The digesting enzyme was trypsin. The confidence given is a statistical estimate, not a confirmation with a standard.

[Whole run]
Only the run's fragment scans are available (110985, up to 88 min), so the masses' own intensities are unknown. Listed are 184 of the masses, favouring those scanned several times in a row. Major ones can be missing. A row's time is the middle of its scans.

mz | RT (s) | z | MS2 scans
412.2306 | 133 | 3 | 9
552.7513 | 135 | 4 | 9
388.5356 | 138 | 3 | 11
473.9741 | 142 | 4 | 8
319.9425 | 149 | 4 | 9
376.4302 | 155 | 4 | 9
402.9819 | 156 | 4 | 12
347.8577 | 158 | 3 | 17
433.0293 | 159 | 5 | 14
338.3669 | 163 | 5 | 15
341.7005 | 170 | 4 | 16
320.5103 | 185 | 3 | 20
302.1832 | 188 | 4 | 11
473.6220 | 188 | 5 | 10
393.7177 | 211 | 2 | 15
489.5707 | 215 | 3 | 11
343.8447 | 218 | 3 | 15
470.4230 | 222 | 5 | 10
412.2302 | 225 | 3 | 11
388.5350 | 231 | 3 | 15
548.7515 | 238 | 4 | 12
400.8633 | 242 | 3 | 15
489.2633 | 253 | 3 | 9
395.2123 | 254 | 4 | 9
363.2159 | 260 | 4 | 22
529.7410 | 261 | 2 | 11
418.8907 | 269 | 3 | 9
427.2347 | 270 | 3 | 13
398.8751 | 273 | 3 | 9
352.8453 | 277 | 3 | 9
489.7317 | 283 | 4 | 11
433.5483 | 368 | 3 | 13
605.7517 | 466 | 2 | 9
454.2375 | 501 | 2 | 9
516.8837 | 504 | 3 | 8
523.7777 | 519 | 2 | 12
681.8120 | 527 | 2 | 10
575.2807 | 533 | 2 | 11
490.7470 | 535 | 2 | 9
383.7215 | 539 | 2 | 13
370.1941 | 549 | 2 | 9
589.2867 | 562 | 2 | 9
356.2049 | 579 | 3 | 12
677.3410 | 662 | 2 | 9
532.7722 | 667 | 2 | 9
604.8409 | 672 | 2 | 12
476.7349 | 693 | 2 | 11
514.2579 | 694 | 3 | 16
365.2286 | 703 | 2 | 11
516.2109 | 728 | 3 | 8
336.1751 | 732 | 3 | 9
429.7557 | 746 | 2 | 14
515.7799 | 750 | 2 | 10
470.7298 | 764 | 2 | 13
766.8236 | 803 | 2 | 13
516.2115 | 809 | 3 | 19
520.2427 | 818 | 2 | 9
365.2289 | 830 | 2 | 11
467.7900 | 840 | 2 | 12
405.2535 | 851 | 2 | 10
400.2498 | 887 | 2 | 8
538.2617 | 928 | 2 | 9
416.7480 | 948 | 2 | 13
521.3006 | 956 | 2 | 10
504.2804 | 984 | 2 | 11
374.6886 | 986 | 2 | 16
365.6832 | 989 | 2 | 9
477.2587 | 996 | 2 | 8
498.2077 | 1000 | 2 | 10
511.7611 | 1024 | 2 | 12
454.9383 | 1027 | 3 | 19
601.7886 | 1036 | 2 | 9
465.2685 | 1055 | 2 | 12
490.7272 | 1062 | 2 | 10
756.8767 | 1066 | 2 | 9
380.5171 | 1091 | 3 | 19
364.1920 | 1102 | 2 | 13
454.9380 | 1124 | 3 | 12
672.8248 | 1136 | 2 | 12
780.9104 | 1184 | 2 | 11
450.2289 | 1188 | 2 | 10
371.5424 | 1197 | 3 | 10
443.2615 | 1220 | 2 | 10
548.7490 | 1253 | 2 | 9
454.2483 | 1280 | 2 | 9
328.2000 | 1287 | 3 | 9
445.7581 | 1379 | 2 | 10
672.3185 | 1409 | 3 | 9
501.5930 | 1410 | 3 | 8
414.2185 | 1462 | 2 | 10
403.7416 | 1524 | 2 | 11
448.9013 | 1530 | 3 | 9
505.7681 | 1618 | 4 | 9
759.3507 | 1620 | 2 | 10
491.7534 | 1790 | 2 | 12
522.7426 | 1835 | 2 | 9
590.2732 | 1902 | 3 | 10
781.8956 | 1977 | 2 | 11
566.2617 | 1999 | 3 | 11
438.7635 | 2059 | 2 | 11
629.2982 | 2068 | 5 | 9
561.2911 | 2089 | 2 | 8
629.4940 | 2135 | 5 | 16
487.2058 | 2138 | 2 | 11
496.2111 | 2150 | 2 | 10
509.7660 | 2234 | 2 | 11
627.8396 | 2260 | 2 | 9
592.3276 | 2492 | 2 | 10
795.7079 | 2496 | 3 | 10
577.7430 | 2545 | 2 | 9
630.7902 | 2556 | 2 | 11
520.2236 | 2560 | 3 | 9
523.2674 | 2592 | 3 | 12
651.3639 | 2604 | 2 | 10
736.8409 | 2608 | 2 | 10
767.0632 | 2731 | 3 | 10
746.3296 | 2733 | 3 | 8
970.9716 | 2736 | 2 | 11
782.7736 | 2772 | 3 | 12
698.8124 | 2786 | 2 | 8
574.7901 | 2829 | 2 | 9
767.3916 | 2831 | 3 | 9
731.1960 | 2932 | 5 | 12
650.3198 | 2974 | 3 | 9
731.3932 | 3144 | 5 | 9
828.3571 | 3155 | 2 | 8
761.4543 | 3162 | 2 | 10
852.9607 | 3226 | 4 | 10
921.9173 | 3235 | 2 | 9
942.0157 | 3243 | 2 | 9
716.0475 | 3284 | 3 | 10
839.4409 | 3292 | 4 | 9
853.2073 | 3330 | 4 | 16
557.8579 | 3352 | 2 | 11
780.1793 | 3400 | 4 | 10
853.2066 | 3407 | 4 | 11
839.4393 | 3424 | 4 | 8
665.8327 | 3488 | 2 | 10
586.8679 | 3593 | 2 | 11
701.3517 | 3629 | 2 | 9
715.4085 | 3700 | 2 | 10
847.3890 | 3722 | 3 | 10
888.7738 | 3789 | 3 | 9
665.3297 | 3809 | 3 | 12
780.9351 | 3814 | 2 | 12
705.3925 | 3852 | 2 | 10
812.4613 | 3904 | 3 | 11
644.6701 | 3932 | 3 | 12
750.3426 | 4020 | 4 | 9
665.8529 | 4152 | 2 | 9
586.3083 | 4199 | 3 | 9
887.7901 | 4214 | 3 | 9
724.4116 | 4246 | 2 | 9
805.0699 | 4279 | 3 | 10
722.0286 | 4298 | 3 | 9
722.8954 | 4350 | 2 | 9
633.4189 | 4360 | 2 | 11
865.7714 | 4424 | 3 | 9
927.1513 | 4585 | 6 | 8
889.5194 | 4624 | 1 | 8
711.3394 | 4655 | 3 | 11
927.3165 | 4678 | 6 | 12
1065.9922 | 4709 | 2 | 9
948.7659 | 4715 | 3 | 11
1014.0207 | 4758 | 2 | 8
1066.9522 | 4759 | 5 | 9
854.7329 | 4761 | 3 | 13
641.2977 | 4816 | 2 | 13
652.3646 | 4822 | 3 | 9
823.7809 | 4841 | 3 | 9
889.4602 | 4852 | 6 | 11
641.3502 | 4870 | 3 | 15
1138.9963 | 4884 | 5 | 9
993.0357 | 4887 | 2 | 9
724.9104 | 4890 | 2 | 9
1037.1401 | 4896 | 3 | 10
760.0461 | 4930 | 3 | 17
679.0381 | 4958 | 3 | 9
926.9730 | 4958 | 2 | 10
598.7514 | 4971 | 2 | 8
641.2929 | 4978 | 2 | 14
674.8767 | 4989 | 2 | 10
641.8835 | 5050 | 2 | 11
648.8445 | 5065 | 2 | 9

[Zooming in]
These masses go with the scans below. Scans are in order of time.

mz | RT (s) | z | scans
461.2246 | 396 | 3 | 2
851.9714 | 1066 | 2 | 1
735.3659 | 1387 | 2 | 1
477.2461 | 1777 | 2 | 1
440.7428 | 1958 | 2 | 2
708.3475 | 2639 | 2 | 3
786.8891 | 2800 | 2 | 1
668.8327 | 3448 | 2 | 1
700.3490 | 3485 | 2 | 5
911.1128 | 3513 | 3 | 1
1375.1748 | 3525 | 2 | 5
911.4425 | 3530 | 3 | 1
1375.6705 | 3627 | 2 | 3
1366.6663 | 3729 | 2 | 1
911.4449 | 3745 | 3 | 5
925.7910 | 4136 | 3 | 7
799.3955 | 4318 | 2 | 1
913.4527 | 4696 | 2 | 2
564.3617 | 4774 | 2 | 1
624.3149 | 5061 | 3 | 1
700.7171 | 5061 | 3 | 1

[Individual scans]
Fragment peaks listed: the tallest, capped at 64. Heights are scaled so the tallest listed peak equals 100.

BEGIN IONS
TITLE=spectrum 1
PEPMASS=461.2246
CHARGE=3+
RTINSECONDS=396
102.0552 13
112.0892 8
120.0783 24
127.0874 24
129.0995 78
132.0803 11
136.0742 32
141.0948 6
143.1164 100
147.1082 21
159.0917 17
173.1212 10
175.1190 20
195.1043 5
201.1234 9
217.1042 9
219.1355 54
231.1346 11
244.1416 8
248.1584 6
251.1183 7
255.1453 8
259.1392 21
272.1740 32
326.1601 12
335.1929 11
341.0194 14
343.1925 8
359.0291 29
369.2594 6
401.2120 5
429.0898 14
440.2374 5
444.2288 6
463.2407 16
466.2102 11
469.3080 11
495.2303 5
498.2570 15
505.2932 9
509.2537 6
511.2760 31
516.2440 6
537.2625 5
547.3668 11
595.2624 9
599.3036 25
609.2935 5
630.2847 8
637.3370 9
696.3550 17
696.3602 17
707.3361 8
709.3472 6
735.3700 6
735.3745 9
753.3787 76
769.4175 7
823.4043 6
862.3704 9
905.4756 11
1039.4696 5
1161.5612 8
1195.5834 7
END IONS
Peaks accounted for: 175.1190 y1 +R, 272.1740 y2 +P, 401.2120 y3 +E, 516.2440 y4 +D, 630.2847 y5 +N, 1039.4696 y9, 1195.5834 y10 +R, 343.1925 b2 +WR, 440.2374 b3 +P, 255.1453 y2-17, 326.1601 b2-17, 735.3700 b6-17, 595.2624 b10-18(2+), 102.0552 imm(E), 159.0917 imm(W)
Best match: WRPPTNNDEPR
Match confidence: 0.90

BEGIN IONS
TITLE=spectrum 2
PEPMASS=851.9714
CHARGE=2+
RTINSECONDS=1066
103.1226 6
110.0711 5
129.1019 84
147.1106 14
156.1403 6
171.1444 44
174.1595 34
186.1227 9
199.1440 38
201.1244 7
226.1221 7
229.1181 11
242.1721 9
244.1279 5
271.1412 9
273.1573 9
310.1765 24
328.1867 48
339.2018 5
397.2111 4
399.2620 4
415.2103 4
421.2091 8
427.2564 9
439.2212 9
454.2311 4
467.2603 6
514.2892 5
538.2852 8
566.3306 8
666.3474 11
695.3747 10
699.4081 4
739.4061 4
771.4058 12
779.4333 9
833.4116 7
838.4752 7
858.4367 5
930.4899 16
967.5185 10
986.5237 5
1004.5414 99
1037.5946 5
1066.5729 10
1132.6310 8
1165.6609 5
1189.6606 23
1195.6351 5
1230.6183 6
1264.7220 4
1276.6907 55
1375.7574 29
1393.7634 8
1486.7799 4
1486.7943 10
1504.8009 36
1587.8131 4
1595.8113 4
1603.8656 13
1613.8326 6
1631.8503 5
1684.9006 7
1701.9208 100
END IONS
Peaks accounted for: 147.1106 y1 +K, 310.1765 y2 +Y, 439.2212 y3 +E, 538.2852 y4 +V, 666.3474 y5 +Q, 779.4333 y6 +I, 1004.5414 y8 +PQ, 1132.6310 y9 +K, 1189.6606 y10 +G, 1276.6907 y11 +S, 1375.7574 y12 +V, 1504.8009 y13 +E, 1603.8656 y14 +V, 199.1440 b2 +VV, 328.1867 b3 +E, 427.2564 b4 +V, 514.2892 b5 +S, 699.4081 b7 +GK, 1037.5946 b10 +PQI, 1165.6609 b11 +Q, 1264.7220 b12 +V, 1393.7634 b13 +E, 129.1019 y1-18, 421.2091 y3-18, 986.5237 y8-18, 1486.7943 y13-18, 399.2620 a4, 186.1227 GK internal, 201.1244 VE-28 internal, 229.1181 VE internal, 244.1279 VSG internal, 273.1573 SGK internal, 339.2018 PQI internal, 467.2603 PQIQ internal, 566.3306 PQIQV internal, 695.3747 PQIQVE internal
Best match: VVEVSGKPQIQVEYK
Match confidence: 0.99

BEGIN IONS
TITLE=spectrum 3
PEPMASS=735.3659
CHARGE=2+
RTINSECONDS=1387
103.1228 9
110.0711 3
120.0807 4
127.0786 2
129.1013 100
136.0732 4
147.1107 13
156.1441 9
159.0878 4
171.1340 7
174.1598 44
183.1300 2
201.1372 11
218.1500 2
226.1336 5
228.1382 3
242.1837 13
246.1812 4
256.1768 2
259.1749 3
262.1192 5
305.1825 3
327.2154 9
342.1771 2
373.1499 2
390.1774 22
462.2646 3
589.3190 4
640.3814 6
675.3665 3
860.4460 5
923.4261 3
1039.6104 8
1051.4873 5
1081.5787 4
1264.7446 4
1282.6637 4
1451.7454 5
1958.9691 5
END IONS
Peaks accounted for: 147.1107 y1 +K, 218.1500 y2 +A, 305.1825 y3 +S, 675.3665 y6 +EQI, 1282.6637 y11, 129.1013 y1-18, 110.0711 imm(H)
Best match: ADLEDHLEQISAK selected as M+1
Match confidence: 0.90

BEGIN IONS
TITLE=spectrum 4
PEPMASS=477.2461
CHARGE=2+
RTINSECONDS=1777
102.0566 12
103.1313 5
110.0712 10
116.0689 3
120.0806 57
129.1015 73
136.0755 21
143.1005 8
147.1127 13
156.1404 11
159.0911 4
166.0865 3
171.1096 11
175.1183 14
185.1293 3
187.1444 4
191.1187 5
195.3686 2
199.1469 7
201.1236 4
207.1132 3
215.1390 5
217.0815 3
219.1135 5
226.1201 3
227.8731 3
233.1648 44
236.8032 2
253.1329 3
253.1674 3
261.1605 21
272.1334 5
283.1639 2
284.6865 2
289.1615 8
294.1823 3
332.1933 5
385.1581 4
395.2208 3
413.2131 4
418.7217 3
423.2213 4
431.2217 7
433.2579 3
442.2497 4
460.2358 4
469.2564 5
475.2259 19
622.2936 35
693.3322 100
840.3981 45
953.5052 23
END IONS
Peaks accounted for: 175.1183 y1 +R, 289.1615 y2 +N, 475.2259 y4 +GE, 622.2936 y5 +F, 693.3322 y6 +A, 840.3981 y7 +F, 261.1605 b2 +IF, 332.1933 b3 +A, 272.1334 y2-17, 233.1648 a2, 191.1187 FA-28 internal, 219.1135 FA internal, 120.0806 imm(F)
Best match: IFAFGENR
Match confidence: 0.99

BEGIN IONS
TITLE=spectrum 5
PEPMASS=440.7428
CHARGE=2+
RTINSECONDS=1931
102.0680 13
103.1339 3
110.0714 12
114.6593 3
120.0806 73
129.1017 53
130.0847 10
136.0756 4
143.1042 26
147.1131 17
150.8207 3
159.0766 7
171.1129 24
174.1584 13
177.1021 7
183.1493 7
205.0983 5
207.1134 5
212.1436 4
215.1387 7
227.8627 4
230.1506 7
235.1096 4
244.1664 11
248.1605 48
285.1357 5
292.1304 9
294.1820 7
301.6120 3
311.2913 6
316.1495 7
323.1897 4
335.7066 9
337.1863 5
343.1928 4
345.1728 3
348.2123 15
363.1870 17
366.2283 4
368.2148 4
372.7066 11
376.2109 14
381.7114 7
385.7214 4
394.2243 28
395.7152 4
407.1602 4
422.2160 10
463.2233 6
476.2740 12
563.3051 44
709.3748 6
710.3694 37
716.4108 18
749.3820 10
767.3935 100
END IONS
Peaks accounted for: 147.1131 y1 +K, 248.1605 y2 +T, 363.1870 y3 +D, 476.2740 y4 +L, 563.3051 y5 +S, 710.3694 y6 +F, 767.3935 y7 +G, 171.1129 b2 +LG, 129.1017 y1-18, 130.0847 y1-17, 230.1506 y2-18, 345.1728 y3-18, 749.3820 y7-18, 177.1021 GF-28 internal, 205.0983 GF internal, 207.1134 FS-28 internal, 235.1096 FS internal, 292.1304 GFS internal, 316.1495 SLD internal, 120.0806 imm(F)
Best match: LGFSLDTK
Match confidence: 0.99

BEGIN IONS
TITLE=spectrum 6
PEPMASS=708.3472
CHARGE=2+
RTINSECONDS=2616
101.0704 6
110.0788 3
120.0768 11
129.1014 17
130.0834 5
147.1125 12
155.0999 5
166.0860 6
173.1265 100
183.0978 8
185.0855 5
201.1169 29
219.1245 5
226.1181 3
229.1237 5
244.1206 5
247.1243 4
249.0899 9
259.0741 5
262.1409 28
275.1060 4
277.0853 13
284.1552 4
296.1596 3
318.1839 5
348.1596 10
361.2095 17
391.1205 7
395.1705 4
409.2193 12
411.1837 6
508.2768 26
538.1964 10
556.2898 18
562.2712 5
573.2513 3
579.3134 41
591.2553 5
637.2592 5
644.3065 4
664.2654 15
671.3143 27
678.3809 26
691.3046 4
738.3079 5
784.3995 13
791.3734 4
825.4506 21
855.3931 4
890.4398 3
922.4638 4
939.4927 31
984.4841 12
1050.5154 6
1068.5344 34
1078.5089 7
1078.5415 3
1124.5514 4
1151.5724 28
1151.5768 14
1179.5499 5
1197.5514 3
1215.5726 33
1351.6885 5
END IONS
Peaks accounted for: 147.1125 y1 +K, 262.1409 y2 +D, 361.2095 y3 +V, 508.2768 y4 +F, 579.3134 y5 +A, 678.3809 y6 +V, 825.4506 y7 +F, 939.4927 y8 +N, 1068.5344 y9 +E, 1215.5726 y10 +M[Oxidation], 348.1596 b3 +TVM[Oxidation], 738.3079 b6 +ENF, 129.1014 y1-18, 922.4638 y8-17, 1050.5154 y9-18, 1151.5724 y10-64, 1197.5514 y10-18, 173.1265 a2, 249.0899 M[Oxidation]E-28 internal, 259.0741 M[Oxidation]E-18 internal, 277.0853 M[Oxidation]E internal, 318.1839 FVA internal, 538.1964 M[Oxidation]ENF internal
Best match: TVM[Oxidation]ENFVAFVDK
Match confidence: 0.99

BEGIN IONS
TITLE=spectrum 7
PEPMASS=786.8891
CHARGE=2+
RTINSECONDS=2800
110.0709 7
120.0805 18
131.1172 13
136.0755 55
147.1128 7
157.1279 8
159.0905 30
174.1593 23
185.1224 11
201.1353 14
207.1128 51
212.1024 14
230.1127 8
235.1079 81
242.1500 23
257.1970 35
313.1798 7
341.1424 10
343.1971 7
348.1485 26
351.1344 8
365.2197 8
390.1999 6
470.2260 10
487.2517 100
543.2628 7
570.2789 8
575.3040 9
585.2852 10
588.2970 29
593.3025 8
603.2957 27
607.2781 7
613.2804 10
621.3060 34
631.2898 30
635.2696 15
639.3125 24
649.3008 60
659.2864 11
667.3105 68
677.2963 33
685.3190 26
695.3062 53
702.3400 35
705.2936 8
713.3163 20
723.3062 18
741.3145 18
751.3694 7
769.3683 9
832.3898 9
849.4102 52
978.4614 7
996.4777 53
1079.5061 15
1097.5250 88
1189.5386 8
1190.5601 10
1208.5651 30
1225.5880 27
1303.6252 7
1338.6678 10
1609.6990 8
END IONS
Peaks accounted for: 147.1128 y1 +K, 390.1999 y3 +NE, 487.2517 y4 +P, 588.2970 y5 +T, 702.3400 y6 +N, 849.4102 y7 +F, 996.4777 y8 +F, 1097.5250 y9 +T, 1225.5880 y10 +Q, 1338.6678 y11 +L, 235.1079 b2 +YA, 470.2260 y4-17, 685.3190 y6-17, 832.3898 y7-17, 978.4614 y8-18, 1079.5061 y9-18, 1208.5651 y10-17, 207.1128 a2, 212.1024 PN internal, 230.1127 QT internal, 242.1500 LQ internal, 343.1971 LQT internal, 120.0805 imm(F), 136.0755 imm(Y)
Best match: YALQTFFNTPNEK
Match confidence: 0.99

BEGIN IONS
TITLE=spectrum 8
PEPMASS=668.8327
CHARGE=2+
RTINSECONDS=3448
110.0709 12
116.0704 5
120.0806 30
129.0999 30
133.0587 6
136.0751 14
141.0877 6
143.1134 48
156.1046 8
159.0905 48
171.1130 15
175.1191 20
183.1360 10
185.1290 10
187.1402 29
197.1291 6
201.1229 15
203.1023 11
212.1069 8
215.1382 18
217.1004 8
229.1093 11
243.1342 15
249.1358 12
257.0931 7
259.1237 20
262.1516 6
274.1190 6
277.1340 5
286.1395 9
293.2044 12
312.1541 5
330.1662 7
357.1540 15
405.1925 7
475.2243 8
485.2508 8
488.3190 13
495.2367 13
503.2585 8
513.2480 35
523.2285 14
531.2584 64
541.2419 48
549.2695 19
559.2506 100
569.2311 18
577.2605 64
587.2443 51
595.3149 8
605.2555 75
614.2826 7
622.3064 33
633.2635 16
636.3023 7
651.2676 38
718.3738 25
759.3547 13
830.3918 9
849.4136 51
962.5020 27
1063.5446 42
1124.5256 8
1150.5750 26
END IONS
Peaks accounted for: 175.1191 y1 +R, 262.1516 y2 +S, 488.3190 y4 +LI, 718.3738 y6 +DD, 849.4136 y7 +M, 962.5020 y8 +L, 1063.5446 y9 +T, 1150.5750 y10 +S, 274.1190 b2 +WS, 357.1540 b3-18, 159.0905 imm(W)
Best match: WSTLMDDLISR
Match confidence: 0.99

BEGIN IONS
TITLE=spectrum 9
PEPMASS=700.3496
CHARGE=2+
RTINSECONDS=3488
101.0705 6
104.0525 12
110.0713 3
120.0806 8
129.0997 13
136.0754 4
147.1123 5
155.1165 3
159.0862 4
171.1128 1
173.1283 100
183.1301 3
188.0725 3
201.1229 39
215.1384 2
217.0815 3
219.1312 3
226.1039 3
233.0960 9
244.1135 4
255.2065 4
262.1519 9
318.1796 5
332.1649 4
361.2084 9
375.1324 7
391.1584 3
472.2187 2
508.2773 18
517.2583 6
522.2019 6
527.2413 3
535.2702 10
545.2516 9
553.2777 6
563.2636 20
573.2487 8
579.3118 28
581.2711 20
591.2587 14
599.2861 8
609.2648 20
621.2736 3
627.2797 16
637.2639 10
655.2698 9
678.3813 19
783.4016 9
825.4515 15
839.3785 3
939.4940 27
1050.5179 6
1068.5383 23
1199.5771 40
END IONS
Relative to scan 6, the neutral mass is about 16.00 Da lighter. Recurring here: scan 6's y1, y3, y4, y5, y6, y7, y8 and y9. Shifted by that mass: scan 6's b3 to 332.1649, y10 to 1199.5771.
Peaks accounted for: 147.1123 y1 +K, 361.2084 y3 +VD, 508.2773 y4 +F, 579.3118 y5 +A, 678.3813 y6 +V, 825.4515 y7 +F, 939.4940 y8 +N, 1068.5383 y9 +E, 1199.5771 y10 +M, 201.1229 b2 +TV, 332.1649 b3 +M, 1050.5179 y9-18, 173.1283 a2, 171.1128 VA internal, 318.1796 FVA internal, 375.1324 MEN internal, 391.1584 ENF internal, 522.2019 MENF internal, 104.0525 imm(M), 120.0806 imm(F)
Best match: TVMENFVAFVDK
Match confidence: 0.99

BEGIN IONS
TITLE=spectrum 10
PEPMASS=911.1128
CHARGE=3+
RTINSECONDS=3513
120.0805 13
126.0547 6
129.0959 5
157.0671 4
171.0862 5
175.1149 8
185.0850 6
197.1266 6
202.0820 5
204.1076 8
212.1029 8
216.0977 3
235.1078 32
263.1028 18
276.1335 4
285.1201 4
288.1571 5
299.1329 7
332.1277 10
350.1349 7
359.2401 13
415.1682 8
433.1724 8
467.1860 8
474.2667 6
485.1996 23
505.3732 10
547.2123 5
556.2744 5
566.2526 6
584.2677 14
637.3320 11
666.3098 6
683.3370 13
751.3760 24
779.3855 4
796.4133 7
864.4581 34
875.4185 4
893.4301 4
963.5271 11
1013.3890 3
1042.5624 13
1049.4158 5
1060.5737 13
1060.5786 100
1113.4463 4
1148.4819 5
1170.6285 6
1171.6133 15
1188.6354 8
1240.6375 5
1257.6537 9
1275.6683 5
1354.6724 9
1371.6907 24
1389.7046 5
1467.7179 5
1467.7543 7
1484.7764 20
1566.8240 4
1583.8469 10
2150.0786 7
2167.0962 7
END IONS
Peaks accounted for: no assignments
Best match: none found

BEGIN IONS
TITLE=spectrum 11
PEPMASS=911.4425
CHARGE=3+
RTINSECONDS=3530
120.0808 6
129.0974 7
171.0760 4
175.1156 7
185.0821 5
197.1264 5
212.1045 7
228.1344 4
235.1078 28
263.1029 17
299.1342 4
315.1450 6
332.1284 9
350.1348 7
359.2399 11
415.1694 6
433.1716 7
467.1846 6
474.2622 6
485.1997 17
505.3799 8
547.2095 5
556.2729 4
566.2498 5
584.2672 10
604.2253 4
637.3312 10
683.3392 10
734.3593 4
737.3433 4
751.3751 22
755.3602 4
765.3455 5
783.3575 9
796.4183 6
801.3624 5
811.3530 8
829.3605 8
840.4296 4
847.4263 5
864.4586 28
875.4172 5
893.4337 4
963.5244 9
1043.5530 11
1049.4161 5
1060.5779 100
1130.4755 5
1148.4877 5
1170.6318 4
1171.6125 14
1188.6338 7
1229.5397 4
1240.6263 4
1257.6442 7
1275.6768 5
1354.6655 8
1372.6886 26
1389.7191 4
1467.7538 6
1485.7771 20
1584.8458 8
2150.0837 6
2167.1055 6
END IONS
Peaks accounted for: 359.2399 y3 +ALR, 474.2622 y4 +D, 637.3312 y5 +Y, 751.3751 y6 +N, 864.4586 y7 +L, 963.5244 y8 +V, 1060.5779 y9 +P, 1188.6338 y10 +Q, 1275.6768 y11 +S, 1372.6886 y12 +N[Ammonia-loss], 1485.7771 y13 +L, 1584.8458 y14 +V, 263.1029 b2 +DF, 350.1348 b3 +S, 1049.4161 b10, 1148.4877 b11 +V, 847.4263 y7-17, 1043.5530 y9-17, 1170.6318 y10-18, 1171.6125 y10-17, 1354.6655 y12-18, 1467.7538 y13-18, 2150.0837 y20-18, 332.1284 b3-18, 433.1716 b4-18, 547.2095 b5-18, 1130.4755 b11-18, 1229.5397 b12-18, 235.1078 a2, 212.1045 NP internal, 228.1344 LN internal, 299.1342 PNS internal, 485.1997 PNSAD internal, 584.2672 PNSADV internal, 120.0808 imm(F)
Best match: DFSTNPNSADVVLN[Ammonia-loss]SQPVLNYDALR
Match confidence: 0.75

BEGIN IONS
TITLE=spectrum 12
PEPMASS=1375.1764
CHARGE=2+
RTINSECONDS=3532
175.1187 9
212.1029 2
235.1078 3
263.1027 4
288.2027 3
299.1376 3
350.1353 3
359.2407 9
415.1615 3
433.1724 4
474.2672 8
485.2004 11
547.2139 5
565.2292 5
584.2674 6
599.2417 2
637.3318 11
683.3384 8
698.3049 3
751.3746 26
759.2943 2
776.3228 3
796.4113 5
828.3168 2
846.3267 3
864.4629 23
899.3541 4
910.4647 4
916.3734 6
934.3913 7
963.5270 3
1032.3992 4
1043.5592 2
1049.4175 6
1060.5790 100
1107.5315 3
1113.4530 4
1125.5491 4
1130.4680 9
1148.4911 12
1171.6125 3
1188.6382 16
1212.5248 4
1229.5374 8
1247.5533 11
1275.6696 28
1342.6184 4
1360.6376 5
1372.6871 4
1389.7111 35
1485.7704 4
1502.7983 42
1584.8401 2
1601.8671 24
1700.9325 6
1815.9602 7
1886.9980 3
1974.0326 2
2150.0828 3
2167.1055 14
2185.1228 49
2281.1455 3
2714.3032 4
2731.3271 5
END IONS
Peaks accounted for: 175.1187 y1 +R, 288.2027 y2 +L, 359.2407 y3 +A, 474.2672 y4 +D, 637.3318 y5 +Y, 751.3746 y6 +N, 864.4629 y7 +L, 963.5270 y8 +V, 1060.5790 y9 +P, 1188.6382 y10 +Q, 1275.6696 y11 +S, 1389.7111 y12 +N, 1502.7983 y13 +L, 1601.8671 y14 +V, 1700.9325 y15 +V, 1815.9602 y16 +D, 1886.9980 y17 +A, 1974.0326 y18 +S, 2185.1228 y20 +PN, 263.1027 b2 +DF, 350.1353 b3 +S, 565.2292 b5 +TN, 776.3228 b7 +PN, 934.3913 b9 +SA, 1049.4175 b10 +D, 1148.4911 b11 +V, 1247.5533 b12 +V, 1360.6376 b13 +L, 1043.5592 y9-17, 1171.6125 y10-17, 1372.6871 y12-17, 1485.7704 y13-17, 1584.8401 y14-17, 2167.1055 y20-18, 2281.1455 y21-18, 433.1724 b4-18, 547.2139 b5-18, 759.2943 b7-17, 846.3267 b8-17, 916.3734 b9-18, 1032.3992 b10-17, 1130.4680 b11-18, 1229.5374 b12-18, 1342.6184 b13-18, 235.1078 a2, 212.1029 NP internal, 299.1376 PNS internal, 485.2004 PNSAD internal, 584.2674 PNSADV internal
Best match: DFSTNPNSADVVLNSQPVLNYDALR
Match confidence: 0.99

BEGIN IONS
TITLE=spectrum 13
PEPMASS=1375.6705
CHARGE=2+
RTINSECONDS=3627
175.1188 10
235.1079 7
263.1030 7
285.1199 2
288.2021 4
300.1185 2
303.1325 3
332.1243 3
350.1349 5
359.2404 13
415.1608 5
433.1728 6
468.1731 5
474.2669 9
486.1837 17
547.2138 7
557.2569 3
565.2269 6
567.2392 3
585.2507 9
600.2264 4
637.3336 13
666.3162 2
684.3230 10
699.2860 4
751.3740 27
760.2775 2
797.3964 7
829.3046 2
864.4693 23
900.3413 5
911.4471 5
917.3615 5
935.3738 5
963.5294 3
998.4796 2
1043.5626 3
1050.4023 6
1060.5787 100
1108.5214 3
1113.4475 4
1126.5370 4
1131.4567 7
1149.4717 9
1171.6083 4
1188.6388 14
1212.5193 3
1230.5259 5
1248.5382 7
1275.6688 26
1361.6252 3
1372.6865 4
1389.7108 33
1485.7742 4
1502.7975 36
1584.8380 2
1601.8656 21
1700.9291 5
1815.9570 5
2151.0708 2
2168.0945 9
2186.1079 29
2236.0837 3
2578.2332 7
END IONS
Relative to scan 12, this peptide measures about 0.99 Da heavier. Shared peaks include that scan's y9, y10, y11, y12, y13, y14, y15 and y16. Moved by the same mass: scan 12's b9 to 935.3738, b10 to 1050.4023, b11 to 1149.4717, b12 to 1248.5382, b13 to 1361.6252.
Peaks accounted for: 175.1188 y1 +R, 288.2021 y2 +L, 359.2404 y3 +A, 474.2669 y4 +D, 637.3336 y5 +Y, 751.3740 y6 +N, 963.5294 y8 +VL, 1060.5787 y9 +P, 1188.6388 y10 +Q, 1275.6688 y11 +S, 1389.7108 y12 +N, 1502.7975 y13 +L, 1601.8656 y14 +V, 1700.9291 y15 +V, 1815.9570 y16 +D, 2186.1079 y20, 263.1030 b2 +DF, 350.1349 b3 +S, 565.2269 b5 +TN, 935.3738 b9, 1050.4023 b10 +D, 1149.4717 b11 +V, 1248.5382 b12 +V, 1361.6252 b13 +L, 1171.6083 y10-17, 1372.6865 y12-17, 1485.7742 y13-17, 1584.8380 y14-17, 2168.0945 y20-18, 332.1243 b3-18, 433.1728 b4-18, 547.2138 b5-18, 760.2775 b7-17, 917.3615 b9-18, 1131.4567 b11-18, 1230.5259 b12-18, 235.1079 a2, 285.1199 STN-18 internal, 300.1185 PN[Deamidated]S internal, 303.1325 STN internal, 486.1837 PN[Deamidated]SAD internal, 585.2507 PN[Deamidated]SADV internal
Best match: DFSTNPN[Deamidated]SADVVLNSQPVLNYDALR
Match confidence: 0.95

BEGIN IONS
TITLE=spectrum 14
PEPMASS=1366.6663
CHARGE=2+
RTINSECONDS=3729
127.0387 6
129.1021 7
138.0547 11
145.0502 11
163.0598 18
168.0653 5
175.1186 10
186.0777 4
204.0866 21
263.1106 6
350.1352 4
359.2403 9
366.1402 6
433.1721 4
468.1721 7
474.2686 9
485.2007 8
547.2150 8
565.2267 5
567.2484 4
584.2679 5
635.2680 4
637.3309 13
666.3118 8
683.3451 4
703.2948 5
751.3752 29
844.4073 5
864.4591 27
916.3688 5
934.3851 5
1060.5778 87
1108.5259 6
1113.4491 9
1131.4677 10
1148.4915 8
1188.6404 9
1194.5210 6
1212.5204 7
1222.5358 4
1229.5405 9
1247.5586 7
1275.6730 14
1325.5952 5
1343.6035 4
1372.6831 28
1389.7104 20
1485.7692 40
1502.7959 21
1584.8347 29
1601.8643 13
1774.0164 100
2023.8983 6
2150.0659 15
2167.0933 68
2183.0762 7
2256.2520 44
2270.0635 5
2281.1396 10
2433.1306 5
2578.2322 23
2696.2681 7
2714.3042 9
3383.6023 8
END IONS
Peaks accounted for: 175.1186 y1 +R, 359.2403 y3 +AL, 474.2686 y4 +D, 637.3309 y5 +Y, 751.3752 y6 +N, 864.4591 y7 +L, 1060.5778 y9 +PV, 1188.6404 y10 +Q, 1275.6730 y11 +S, 1389.7104 y12 +N, 1502.7959 y13 +L, 1601.8643 y14 +V, 350.1352 b3 +DFS, 565.2267 b5 +TN, 1131.4677 b11, 1343.6035 b13 +VL, 1372.6831 y12-17, 1485.7692 y13-17, 1584.8347 y14-17, 433.1721 b4-18, 547.2150 b5-18, 1113.4491 b11-18, 1212.5204 b12-18, 1325.5952 b13-18, 468.1721 PN[Ammonia-loss]SAD internal
Best match: DFSTNPN[Ammonia-loss]SADVVLNSQPVLNYDALR
Match confidence: 0.30
Not ruled out: DFSTNPNSADVVLN[Ammonia-loss]SQPVLNYDALR, 0.10
Positional isomers that this scan does not fully resolve.

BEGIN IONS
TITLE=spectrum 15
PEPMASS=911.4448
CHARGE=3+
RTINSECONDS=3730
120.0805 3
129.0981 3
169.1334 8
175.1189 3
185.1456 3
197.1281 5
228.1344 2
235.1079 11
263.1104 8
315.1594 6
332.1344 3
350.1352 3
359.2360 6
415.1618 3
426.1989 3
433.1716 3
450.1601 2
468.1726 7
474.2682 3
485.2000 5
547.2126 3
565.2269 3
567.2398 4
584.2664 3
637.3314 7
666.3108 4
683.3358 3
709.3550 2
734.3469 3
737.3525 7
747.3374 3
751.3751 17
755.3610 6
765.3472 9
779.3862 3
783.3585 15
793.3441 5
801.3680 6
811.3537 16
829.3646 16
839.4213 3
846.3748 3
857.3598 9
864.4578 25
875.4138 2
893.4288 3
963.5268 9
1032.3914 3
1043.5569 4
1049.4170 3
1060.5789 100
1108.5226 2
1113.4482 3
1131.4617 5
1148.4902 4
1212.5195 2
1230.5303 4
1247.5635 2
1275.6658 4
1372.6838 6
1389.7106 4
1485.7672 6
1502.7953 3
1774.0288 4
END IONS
Peaks accounted for: no assignments
Best match: unidentified

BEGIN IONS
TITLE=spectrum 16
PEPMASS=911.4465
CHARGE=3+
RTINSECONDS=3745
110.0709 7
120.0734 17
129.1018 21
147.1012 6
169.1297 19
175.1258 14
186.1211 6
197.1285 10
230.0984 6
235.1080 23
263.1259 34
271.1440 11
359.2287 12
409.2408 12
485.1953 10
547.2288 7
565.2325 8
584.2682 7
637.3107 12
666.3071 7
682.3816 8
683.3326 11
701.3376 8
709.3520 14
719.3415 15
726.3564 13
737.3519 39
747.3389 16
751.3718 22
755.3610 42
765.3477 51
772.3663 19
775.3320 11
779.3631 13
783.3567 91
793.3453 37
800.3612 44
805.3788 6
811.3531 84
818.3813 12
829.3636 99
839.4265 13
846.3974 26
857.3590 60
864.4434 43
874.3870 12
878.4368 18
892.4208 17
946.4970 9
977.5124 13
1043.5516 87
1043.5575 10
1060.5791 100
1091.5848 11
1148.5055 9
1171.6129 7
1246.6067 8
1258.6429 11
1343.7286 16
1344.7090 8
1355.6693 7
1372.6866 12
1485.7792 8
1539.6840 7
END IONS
Peaks accounted for: 751.3718 y6, 864.4434 y7 +L, 1060.5791 y9 +PV, 1171.6129 y10 +Q[Ammonia-loss], 1258.6429 y11 +S, 1372.6866 y12 +N, 1485.7792 y13 +L, 565.2325 b5, 1148.5055 b11, 946.4970 y8-17, 1043.5516 y9-17, 1355.6693 y12-17, 235.1080 a2, 584.2682 PNSADV internal
Best match: DFSTNPNSADVVLNSQ[Ammonia-loss]PVLNYDALR
Match confidence: 0.25
Not ruled out: DFSTNPNSADVVLN[Ammonia-loss]SQPVLNYDALR, 0.10
Positional isomers that this scan does not fully resolve.

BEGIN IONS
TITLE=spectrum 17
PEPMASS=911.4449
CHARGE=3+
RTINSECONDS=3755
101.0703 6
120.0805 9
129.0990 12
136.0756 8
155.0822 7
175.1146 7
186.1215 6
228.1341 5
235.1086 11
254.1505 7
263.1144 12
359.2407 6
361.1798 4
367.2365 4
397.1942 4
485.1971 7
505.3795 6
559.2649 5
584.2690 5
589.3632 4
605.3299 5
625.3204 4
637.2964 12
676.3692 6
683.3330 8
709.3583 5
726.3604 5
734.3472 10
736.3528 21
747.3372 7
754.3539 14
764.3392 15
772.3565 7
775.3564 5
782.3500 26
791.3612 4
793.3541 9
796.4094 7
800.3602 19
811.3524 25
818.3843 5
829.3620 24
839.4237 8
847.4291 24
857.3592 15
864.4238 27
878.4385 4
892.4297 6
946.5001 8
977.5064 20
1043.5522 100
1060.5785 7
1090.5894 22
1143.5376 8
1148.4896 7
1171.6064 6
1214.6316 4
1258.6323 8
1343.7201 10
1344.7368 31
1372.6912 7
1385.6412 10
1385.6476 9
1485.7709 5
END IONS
Peaks accounted for: 359.2407 y3 +ALR, 734.3472 y6 +N[Ammonia-loss]YD, 847.4291 y7 +L, 946.5001 y8 +V, 1043.5522 y9 +P, 1171.6064 y10 +Q, 1258.6323 y11 +S, 1372.6912 y12 +N, 1485.7709 y13 +L, 1148.4896 b11, 235.1086 a2, 485.1971 PNSAD internal, 584.2690 PNSADV internal, 101.0703 imm(Q), 120.0805 imm(F), 136.0756 imm(Y)
Best match: DFSTNPNSADVVLNSQPVLN[Ammonia-loss]YDALR
Match confidence: 0.40

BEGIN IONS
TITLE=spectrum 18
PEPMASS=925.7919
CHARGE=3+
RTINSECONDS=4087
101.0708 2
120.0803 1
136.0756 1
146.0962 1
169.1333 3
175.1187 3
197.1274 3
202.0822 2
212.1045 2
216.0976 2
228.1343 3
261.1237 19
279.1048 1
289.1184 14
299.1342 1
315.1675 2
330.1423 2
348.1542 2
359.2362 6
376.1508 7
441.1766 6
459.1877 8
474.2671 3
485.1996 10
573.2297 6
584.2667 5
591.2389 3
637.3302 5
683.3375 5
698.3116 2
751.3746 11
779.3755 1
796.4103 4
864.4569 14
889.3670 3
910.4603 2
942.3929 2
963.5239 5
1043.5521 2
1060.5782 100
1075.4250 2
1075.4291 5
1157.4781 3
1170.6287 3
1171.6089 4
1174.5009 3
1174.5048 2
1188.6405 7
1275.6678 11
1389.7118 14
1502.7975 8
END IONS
Compared with scan 12, this peptide measures about 26.02 Da heavier. The peaks in common include scan 12's y6, y7, y8, y9, y10, y11, y12 and y13. Shifted by that mass: that scan's b2 to 289.1184, b3 to 376.1508, b5 to 591.2389, b10 to 1075.4291, b11 to 1174.5009.
Peaks accounted for: 175.1187 y1 +R, 359.2362 y3 +AL, 474.2671 y4 +D, 637.3302 y5 +Y, 751.3746 y6 +N, 864.4569 y7 +L, 963.5239 y8 +V, 1060.5782 y9 +P, 1188.6405 y10 +Q, 1275.6678 y11 +S, 1389.7118 y12 +N, 1502.7975 y13 +L, 289.1184 b2 +[Delta:H(2)C(2)]-DF, 376.1508 b3 +S, 591.2389 b5 +TN, 889.3670 b8 +PNS, 1075.4291 b10 +AD, 1174.5009 b11 +V, 1043.5521 y9-17, 1170.6287 y10-18, 1171.6089 y10-17, 459.1877 b4-18, 573.2297 b5-18, 942.3929 b9-18, 1157.4781 b11-17, 261.1237 a2, 348.1542 a3, 169.1333 PV-28 internal, 197.1274 PV internal, 202.0822 NS internal, 212.1045 NP internal, 216.0976 TN internal, 228.1343 LN internal, 299.1342 PNS internal, 315.1675 LNS internal, 330.1423 NSQ internal, 485.1996 PNSAD internal, 584.2667 PNSADV internal, 101.0708 imm(Q), 120.0803 imm(F), 136.0756 imm(Y)
Best match: [Delta:H(2)C(2)]-DFSTNPNSADVVLNSQPVLNYDALR
Match confidence: 0.85

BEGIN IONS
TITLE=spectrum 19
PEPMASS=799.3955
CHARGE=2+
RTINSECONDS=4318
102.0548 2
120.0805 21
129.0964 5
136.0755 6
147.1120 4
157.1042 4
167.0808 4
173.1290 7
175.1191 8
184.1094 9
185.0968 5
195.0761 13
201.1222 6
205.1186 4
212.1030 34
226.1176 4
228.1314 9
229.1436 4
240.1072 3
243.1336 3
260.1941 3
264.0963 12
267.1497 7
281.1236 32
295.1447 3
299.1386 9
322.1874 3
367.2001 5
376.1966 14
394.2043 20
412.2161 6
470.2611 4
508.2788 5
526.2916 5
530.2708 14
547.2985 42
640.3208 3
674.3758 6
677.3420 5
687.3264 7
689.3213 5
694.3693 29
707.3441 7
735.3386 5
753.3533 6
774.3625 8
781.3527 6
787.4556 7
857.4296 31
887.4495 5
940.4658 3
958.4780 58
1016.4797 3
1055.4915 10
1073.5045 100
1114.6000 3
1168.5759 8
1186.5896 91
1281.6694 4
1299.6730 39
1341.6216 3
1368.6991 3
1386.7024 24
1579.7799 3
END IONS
Peaks accounted for: 175.1191 y1 +R, 322.1874 y2 +F, 547.2985 y4 +PQ, 694.3693 y5 +F, 857.4296 y6 +Y, 958.4780 y7 +T, 1073.5045 y8 +D, 1186.5896 y9 +L, 1299.6730 y10 +L, 1386.7024 y11 +S, 212.1030 b2 +NP, 299.1386 b3 +S, 412.2161 b4 +L, 530.2708 y4-17, 677.3420 y5-17, 940.4658 y7-18, 1055.4915 y8-18, 1168.5759 y9-18, 1281.6694 y10-18, 1368.6991 y11-18, 195.0761 b2-17, 281.1236 b3-18, 394.2043 b4-18, 508.2788 b5-17, 184.1094 a2, 173.1290 SL-28 internal, 201.1222 SL internal, 226.1176 PQ internal, 120.0805 imm(F), 136.0755 imm(Y)
Best match: NPSLLDTYFPQFR
Match confidence: 0.90

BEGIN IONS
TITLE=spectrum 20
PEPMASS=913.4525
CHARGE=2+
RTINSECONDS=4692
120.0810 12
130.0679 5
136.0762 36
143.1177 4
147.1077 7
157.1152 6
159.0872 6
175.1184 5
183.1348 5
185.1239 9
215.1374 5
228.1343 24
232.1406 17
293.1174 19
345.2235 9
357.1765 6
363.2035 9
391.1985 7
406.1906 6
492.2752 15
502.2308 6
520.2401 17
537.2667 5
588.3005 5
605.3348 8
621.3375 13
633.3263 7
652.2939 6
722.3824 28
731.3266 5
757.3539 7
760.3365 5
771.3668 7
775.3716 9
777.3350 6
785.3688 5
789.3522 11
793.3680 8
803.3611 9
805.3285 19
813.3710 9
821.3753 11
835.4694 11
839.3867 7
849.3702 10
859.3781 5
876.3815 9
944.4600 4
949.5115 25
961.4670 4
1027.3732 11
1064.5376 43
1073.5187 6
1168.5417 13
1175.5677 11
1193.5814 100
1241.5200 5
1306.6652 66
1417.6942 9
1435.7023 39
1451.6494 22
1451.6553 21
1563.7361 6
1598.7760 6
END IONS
Peaks accounted for: 175.1184 y1 +R, 232.1406 y2 +G, 345.2235 y3 +L, 621.3375 y5 +EF, 722.3824 y6 +T, 835.4694 y7 +L, 949.5115 y8 +N, 1064.5376 y9 +D, 1193.5814 y10 +E, 1306.6652 y11 +I, 1435.7023 y12 +E, 1598.7760 y13 +Y, 228.1343 b3 +GGL, 391.1985 b4 +Y, 520.2401 b5 +E, 633.3263 b6 +I, 1175.5677 y10-18, 1417.6942 y12-18, 502.2308 b5-18, 859.3781 b8-18, 363.2035 a4, 215.1374 LT internal, 120.0810 imm(F), 136.0762 imm(Y)
Best match: GGLYEIEDNLTEFLGR
Match confidence: 0.99

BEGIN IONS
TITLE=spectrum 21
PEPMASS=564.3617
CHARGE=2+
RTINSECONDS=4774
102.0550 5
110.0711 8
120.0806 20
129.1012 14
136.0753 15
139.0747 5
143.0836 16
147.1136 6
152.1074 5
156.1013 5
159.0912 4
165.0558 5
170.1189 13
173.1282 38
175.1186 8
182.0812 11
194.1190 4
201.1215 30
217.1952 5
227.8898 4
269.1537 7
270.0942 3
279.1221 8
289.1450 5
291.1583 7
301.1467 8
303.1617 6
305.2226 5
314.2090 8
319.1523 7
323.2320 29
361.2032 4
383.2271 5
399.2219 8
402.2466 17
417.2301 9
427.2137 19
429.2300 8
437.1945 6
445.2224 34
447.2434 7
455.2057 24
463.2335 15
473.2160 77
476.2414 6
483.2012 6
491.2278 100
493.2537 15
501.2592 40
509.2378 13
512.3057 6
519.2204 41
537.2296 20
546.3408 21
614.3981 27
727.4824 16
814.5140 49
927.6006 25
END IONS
Peaks accounted for: 175.1186 y1 +R, 402.2466 y4 +GVA, 614.3981 y6 +LV, 727.4824 y7 +L, 814.5140 y8 +S, 927.6006 y9 +L, 201.1215 b2 +SL, 314.2090 b3 +L, 383.2271 b4-18, 173.1282 a2
Best match: SLLSLLVGVAR
Match confidence: 0.99

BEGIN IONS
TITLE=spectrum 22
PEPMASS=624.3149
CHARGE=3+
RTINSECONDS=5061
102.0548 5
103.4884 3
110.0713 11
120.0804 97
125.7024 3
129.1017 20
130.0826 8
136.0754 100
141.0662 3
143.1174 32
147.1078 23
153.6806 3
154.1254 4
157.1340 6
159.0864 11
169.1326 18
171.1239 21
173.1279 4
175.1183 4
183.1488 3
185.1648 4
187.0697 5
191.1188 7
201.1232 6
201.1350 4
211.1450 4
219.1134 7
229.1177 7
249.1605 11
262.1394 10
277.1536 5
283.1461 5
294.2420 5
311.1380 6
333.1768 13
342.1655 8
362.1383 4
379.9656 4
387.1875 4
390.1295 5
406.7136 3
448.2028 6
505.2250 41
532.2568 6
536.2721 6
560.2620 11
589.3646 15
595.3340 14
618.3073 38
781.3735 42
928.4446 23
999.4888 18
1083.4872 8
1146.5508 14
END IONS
Peaks accounted for: 262.1394 y2 +DK, 333.1768 y3 +A, 448.2028 y4 +D, 505.2250 y5 +G, 618.3073 y6 +L, 781.3735 y7 +Y, 928.4446 y8 +F, 999.4888 y9 +A, 1146.5508 y10 +F, 129.1017 y1-18, 143.1174 a2, 187.0697 DA internal, 191.1188 FA-28 internal, 201.1232 LD-28 internal, 219.1134 FA internal, 229.1177 LD internal, 249.1605 YL-28 internal, 277.1536 YL internal, 283.1461 FY-28 internal, 311.1380 FY internal, 102.0548 imm(E), 120.0804 imm(F), 136.0754 imm(Y)
Best match: GLLDEPVFAFYLGDADK selected as M+1
Match confidence: 0.99

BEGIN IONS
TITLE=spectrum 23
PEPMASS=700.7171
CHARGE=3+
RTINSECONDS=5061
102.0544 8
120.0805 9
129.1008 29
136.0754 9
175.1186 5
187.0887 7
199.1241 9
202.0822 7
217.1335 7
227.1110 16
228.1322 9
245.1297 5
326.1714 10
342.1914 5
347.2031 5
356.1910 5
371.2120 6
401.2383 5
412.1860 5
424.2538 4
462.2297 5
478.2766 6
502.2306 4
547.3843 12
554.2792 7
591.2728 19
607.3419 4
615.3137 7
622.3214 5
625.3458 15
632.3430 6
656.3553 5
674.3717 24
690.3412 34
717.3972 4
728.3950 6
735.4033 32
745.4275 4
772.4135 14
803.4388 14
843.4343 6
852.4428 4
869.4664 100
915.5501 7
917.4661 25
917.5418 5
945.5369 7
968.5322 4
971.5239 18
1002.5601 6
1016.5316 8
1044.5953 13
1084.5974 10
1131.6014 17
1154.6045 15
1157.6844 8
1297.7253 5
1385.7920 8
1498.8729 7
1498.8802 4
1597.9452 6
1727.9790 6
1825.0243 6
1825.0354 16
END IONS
Peaks accounted for: 175.1186 y1 +R, 347.2031 y3 +AT, 462.2297 y4 +D, 591.2728 y5 +E, 690.3412 y6 +V, 917.4661 y8 +NI, 1016.5316 y9 +V, 971.5239 b9, 1084.5974 b10 +I, 1297.7253 b12 +VN, 102.0544 imm(E)
Best match: IKPGMTLTEIVNIVEDATR
Match confidence: 0.99
Probable co-eluting peptide: LPLPADQPIGEVPFFFGVR (3+), giving 478.2766 y4, 607.3419 b6, 625.3458 y5, 735.4033 b7, 772.4135 y6, 869.4664 y7, 945.5369 b9, 968.5322 y8, 1002.5601 b10, 1131.6014 b11, 1154.6045 y10

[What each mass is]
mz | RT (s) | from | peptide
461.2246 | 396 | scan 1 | WRPPTNNDEPR
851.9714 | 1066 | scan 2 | VVEVSGKPQIQVEYK
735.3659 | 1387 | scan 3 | ADLEDHLEQISAK selected as M+1
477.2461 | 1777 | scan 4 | IFAFGENR
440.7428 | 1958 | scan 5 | LGFSLDTK
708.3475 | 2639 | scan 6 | TVM[Oxidation]ENFVAFVDK
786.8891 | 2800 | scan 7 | YALQTFFNTPNEK
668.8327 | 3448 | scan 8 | WSTLMDDLISR
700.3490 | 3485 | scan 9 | TVMENFVAFVDK
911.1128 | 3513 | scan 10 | unlabelled
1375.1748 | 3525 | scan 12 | DFSTNPNSADVVLNSQPVLNYDALR
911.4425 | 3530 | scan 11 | DFSTNPNSADVVLN[Ammonia-loss]SQPVLNYDALR (uncertain)
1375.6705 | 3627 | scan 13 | DFSTNPN[Deamidated]SADVVLNSQPVLNYDALR
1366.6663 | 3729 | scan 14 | DFSTNPN[Ammonia-loss]SADVVLNSQPVLNYDALR (only a guess)
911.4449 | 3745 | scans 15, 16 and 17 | DFSTNPNSADVVLNSQPVLN[Ammonia-loss]YDALR (only a guess)
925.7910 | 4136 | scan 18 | [Delta:H(2)C(2)]-DFSTNPNSADVVLNSQPVLNYDALR
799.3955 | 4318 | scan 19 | NPSLLDTYFPQFR
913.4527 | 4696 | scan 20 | GGLYEIEDNLTEFLGR
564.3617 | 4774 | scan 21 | SLLSLLVGVAR
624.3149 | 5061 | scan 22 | GLLDEPVFAFYLGDADK selected as M+1
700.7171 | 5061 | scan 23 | IKPGMTLTEIVNIVEDATR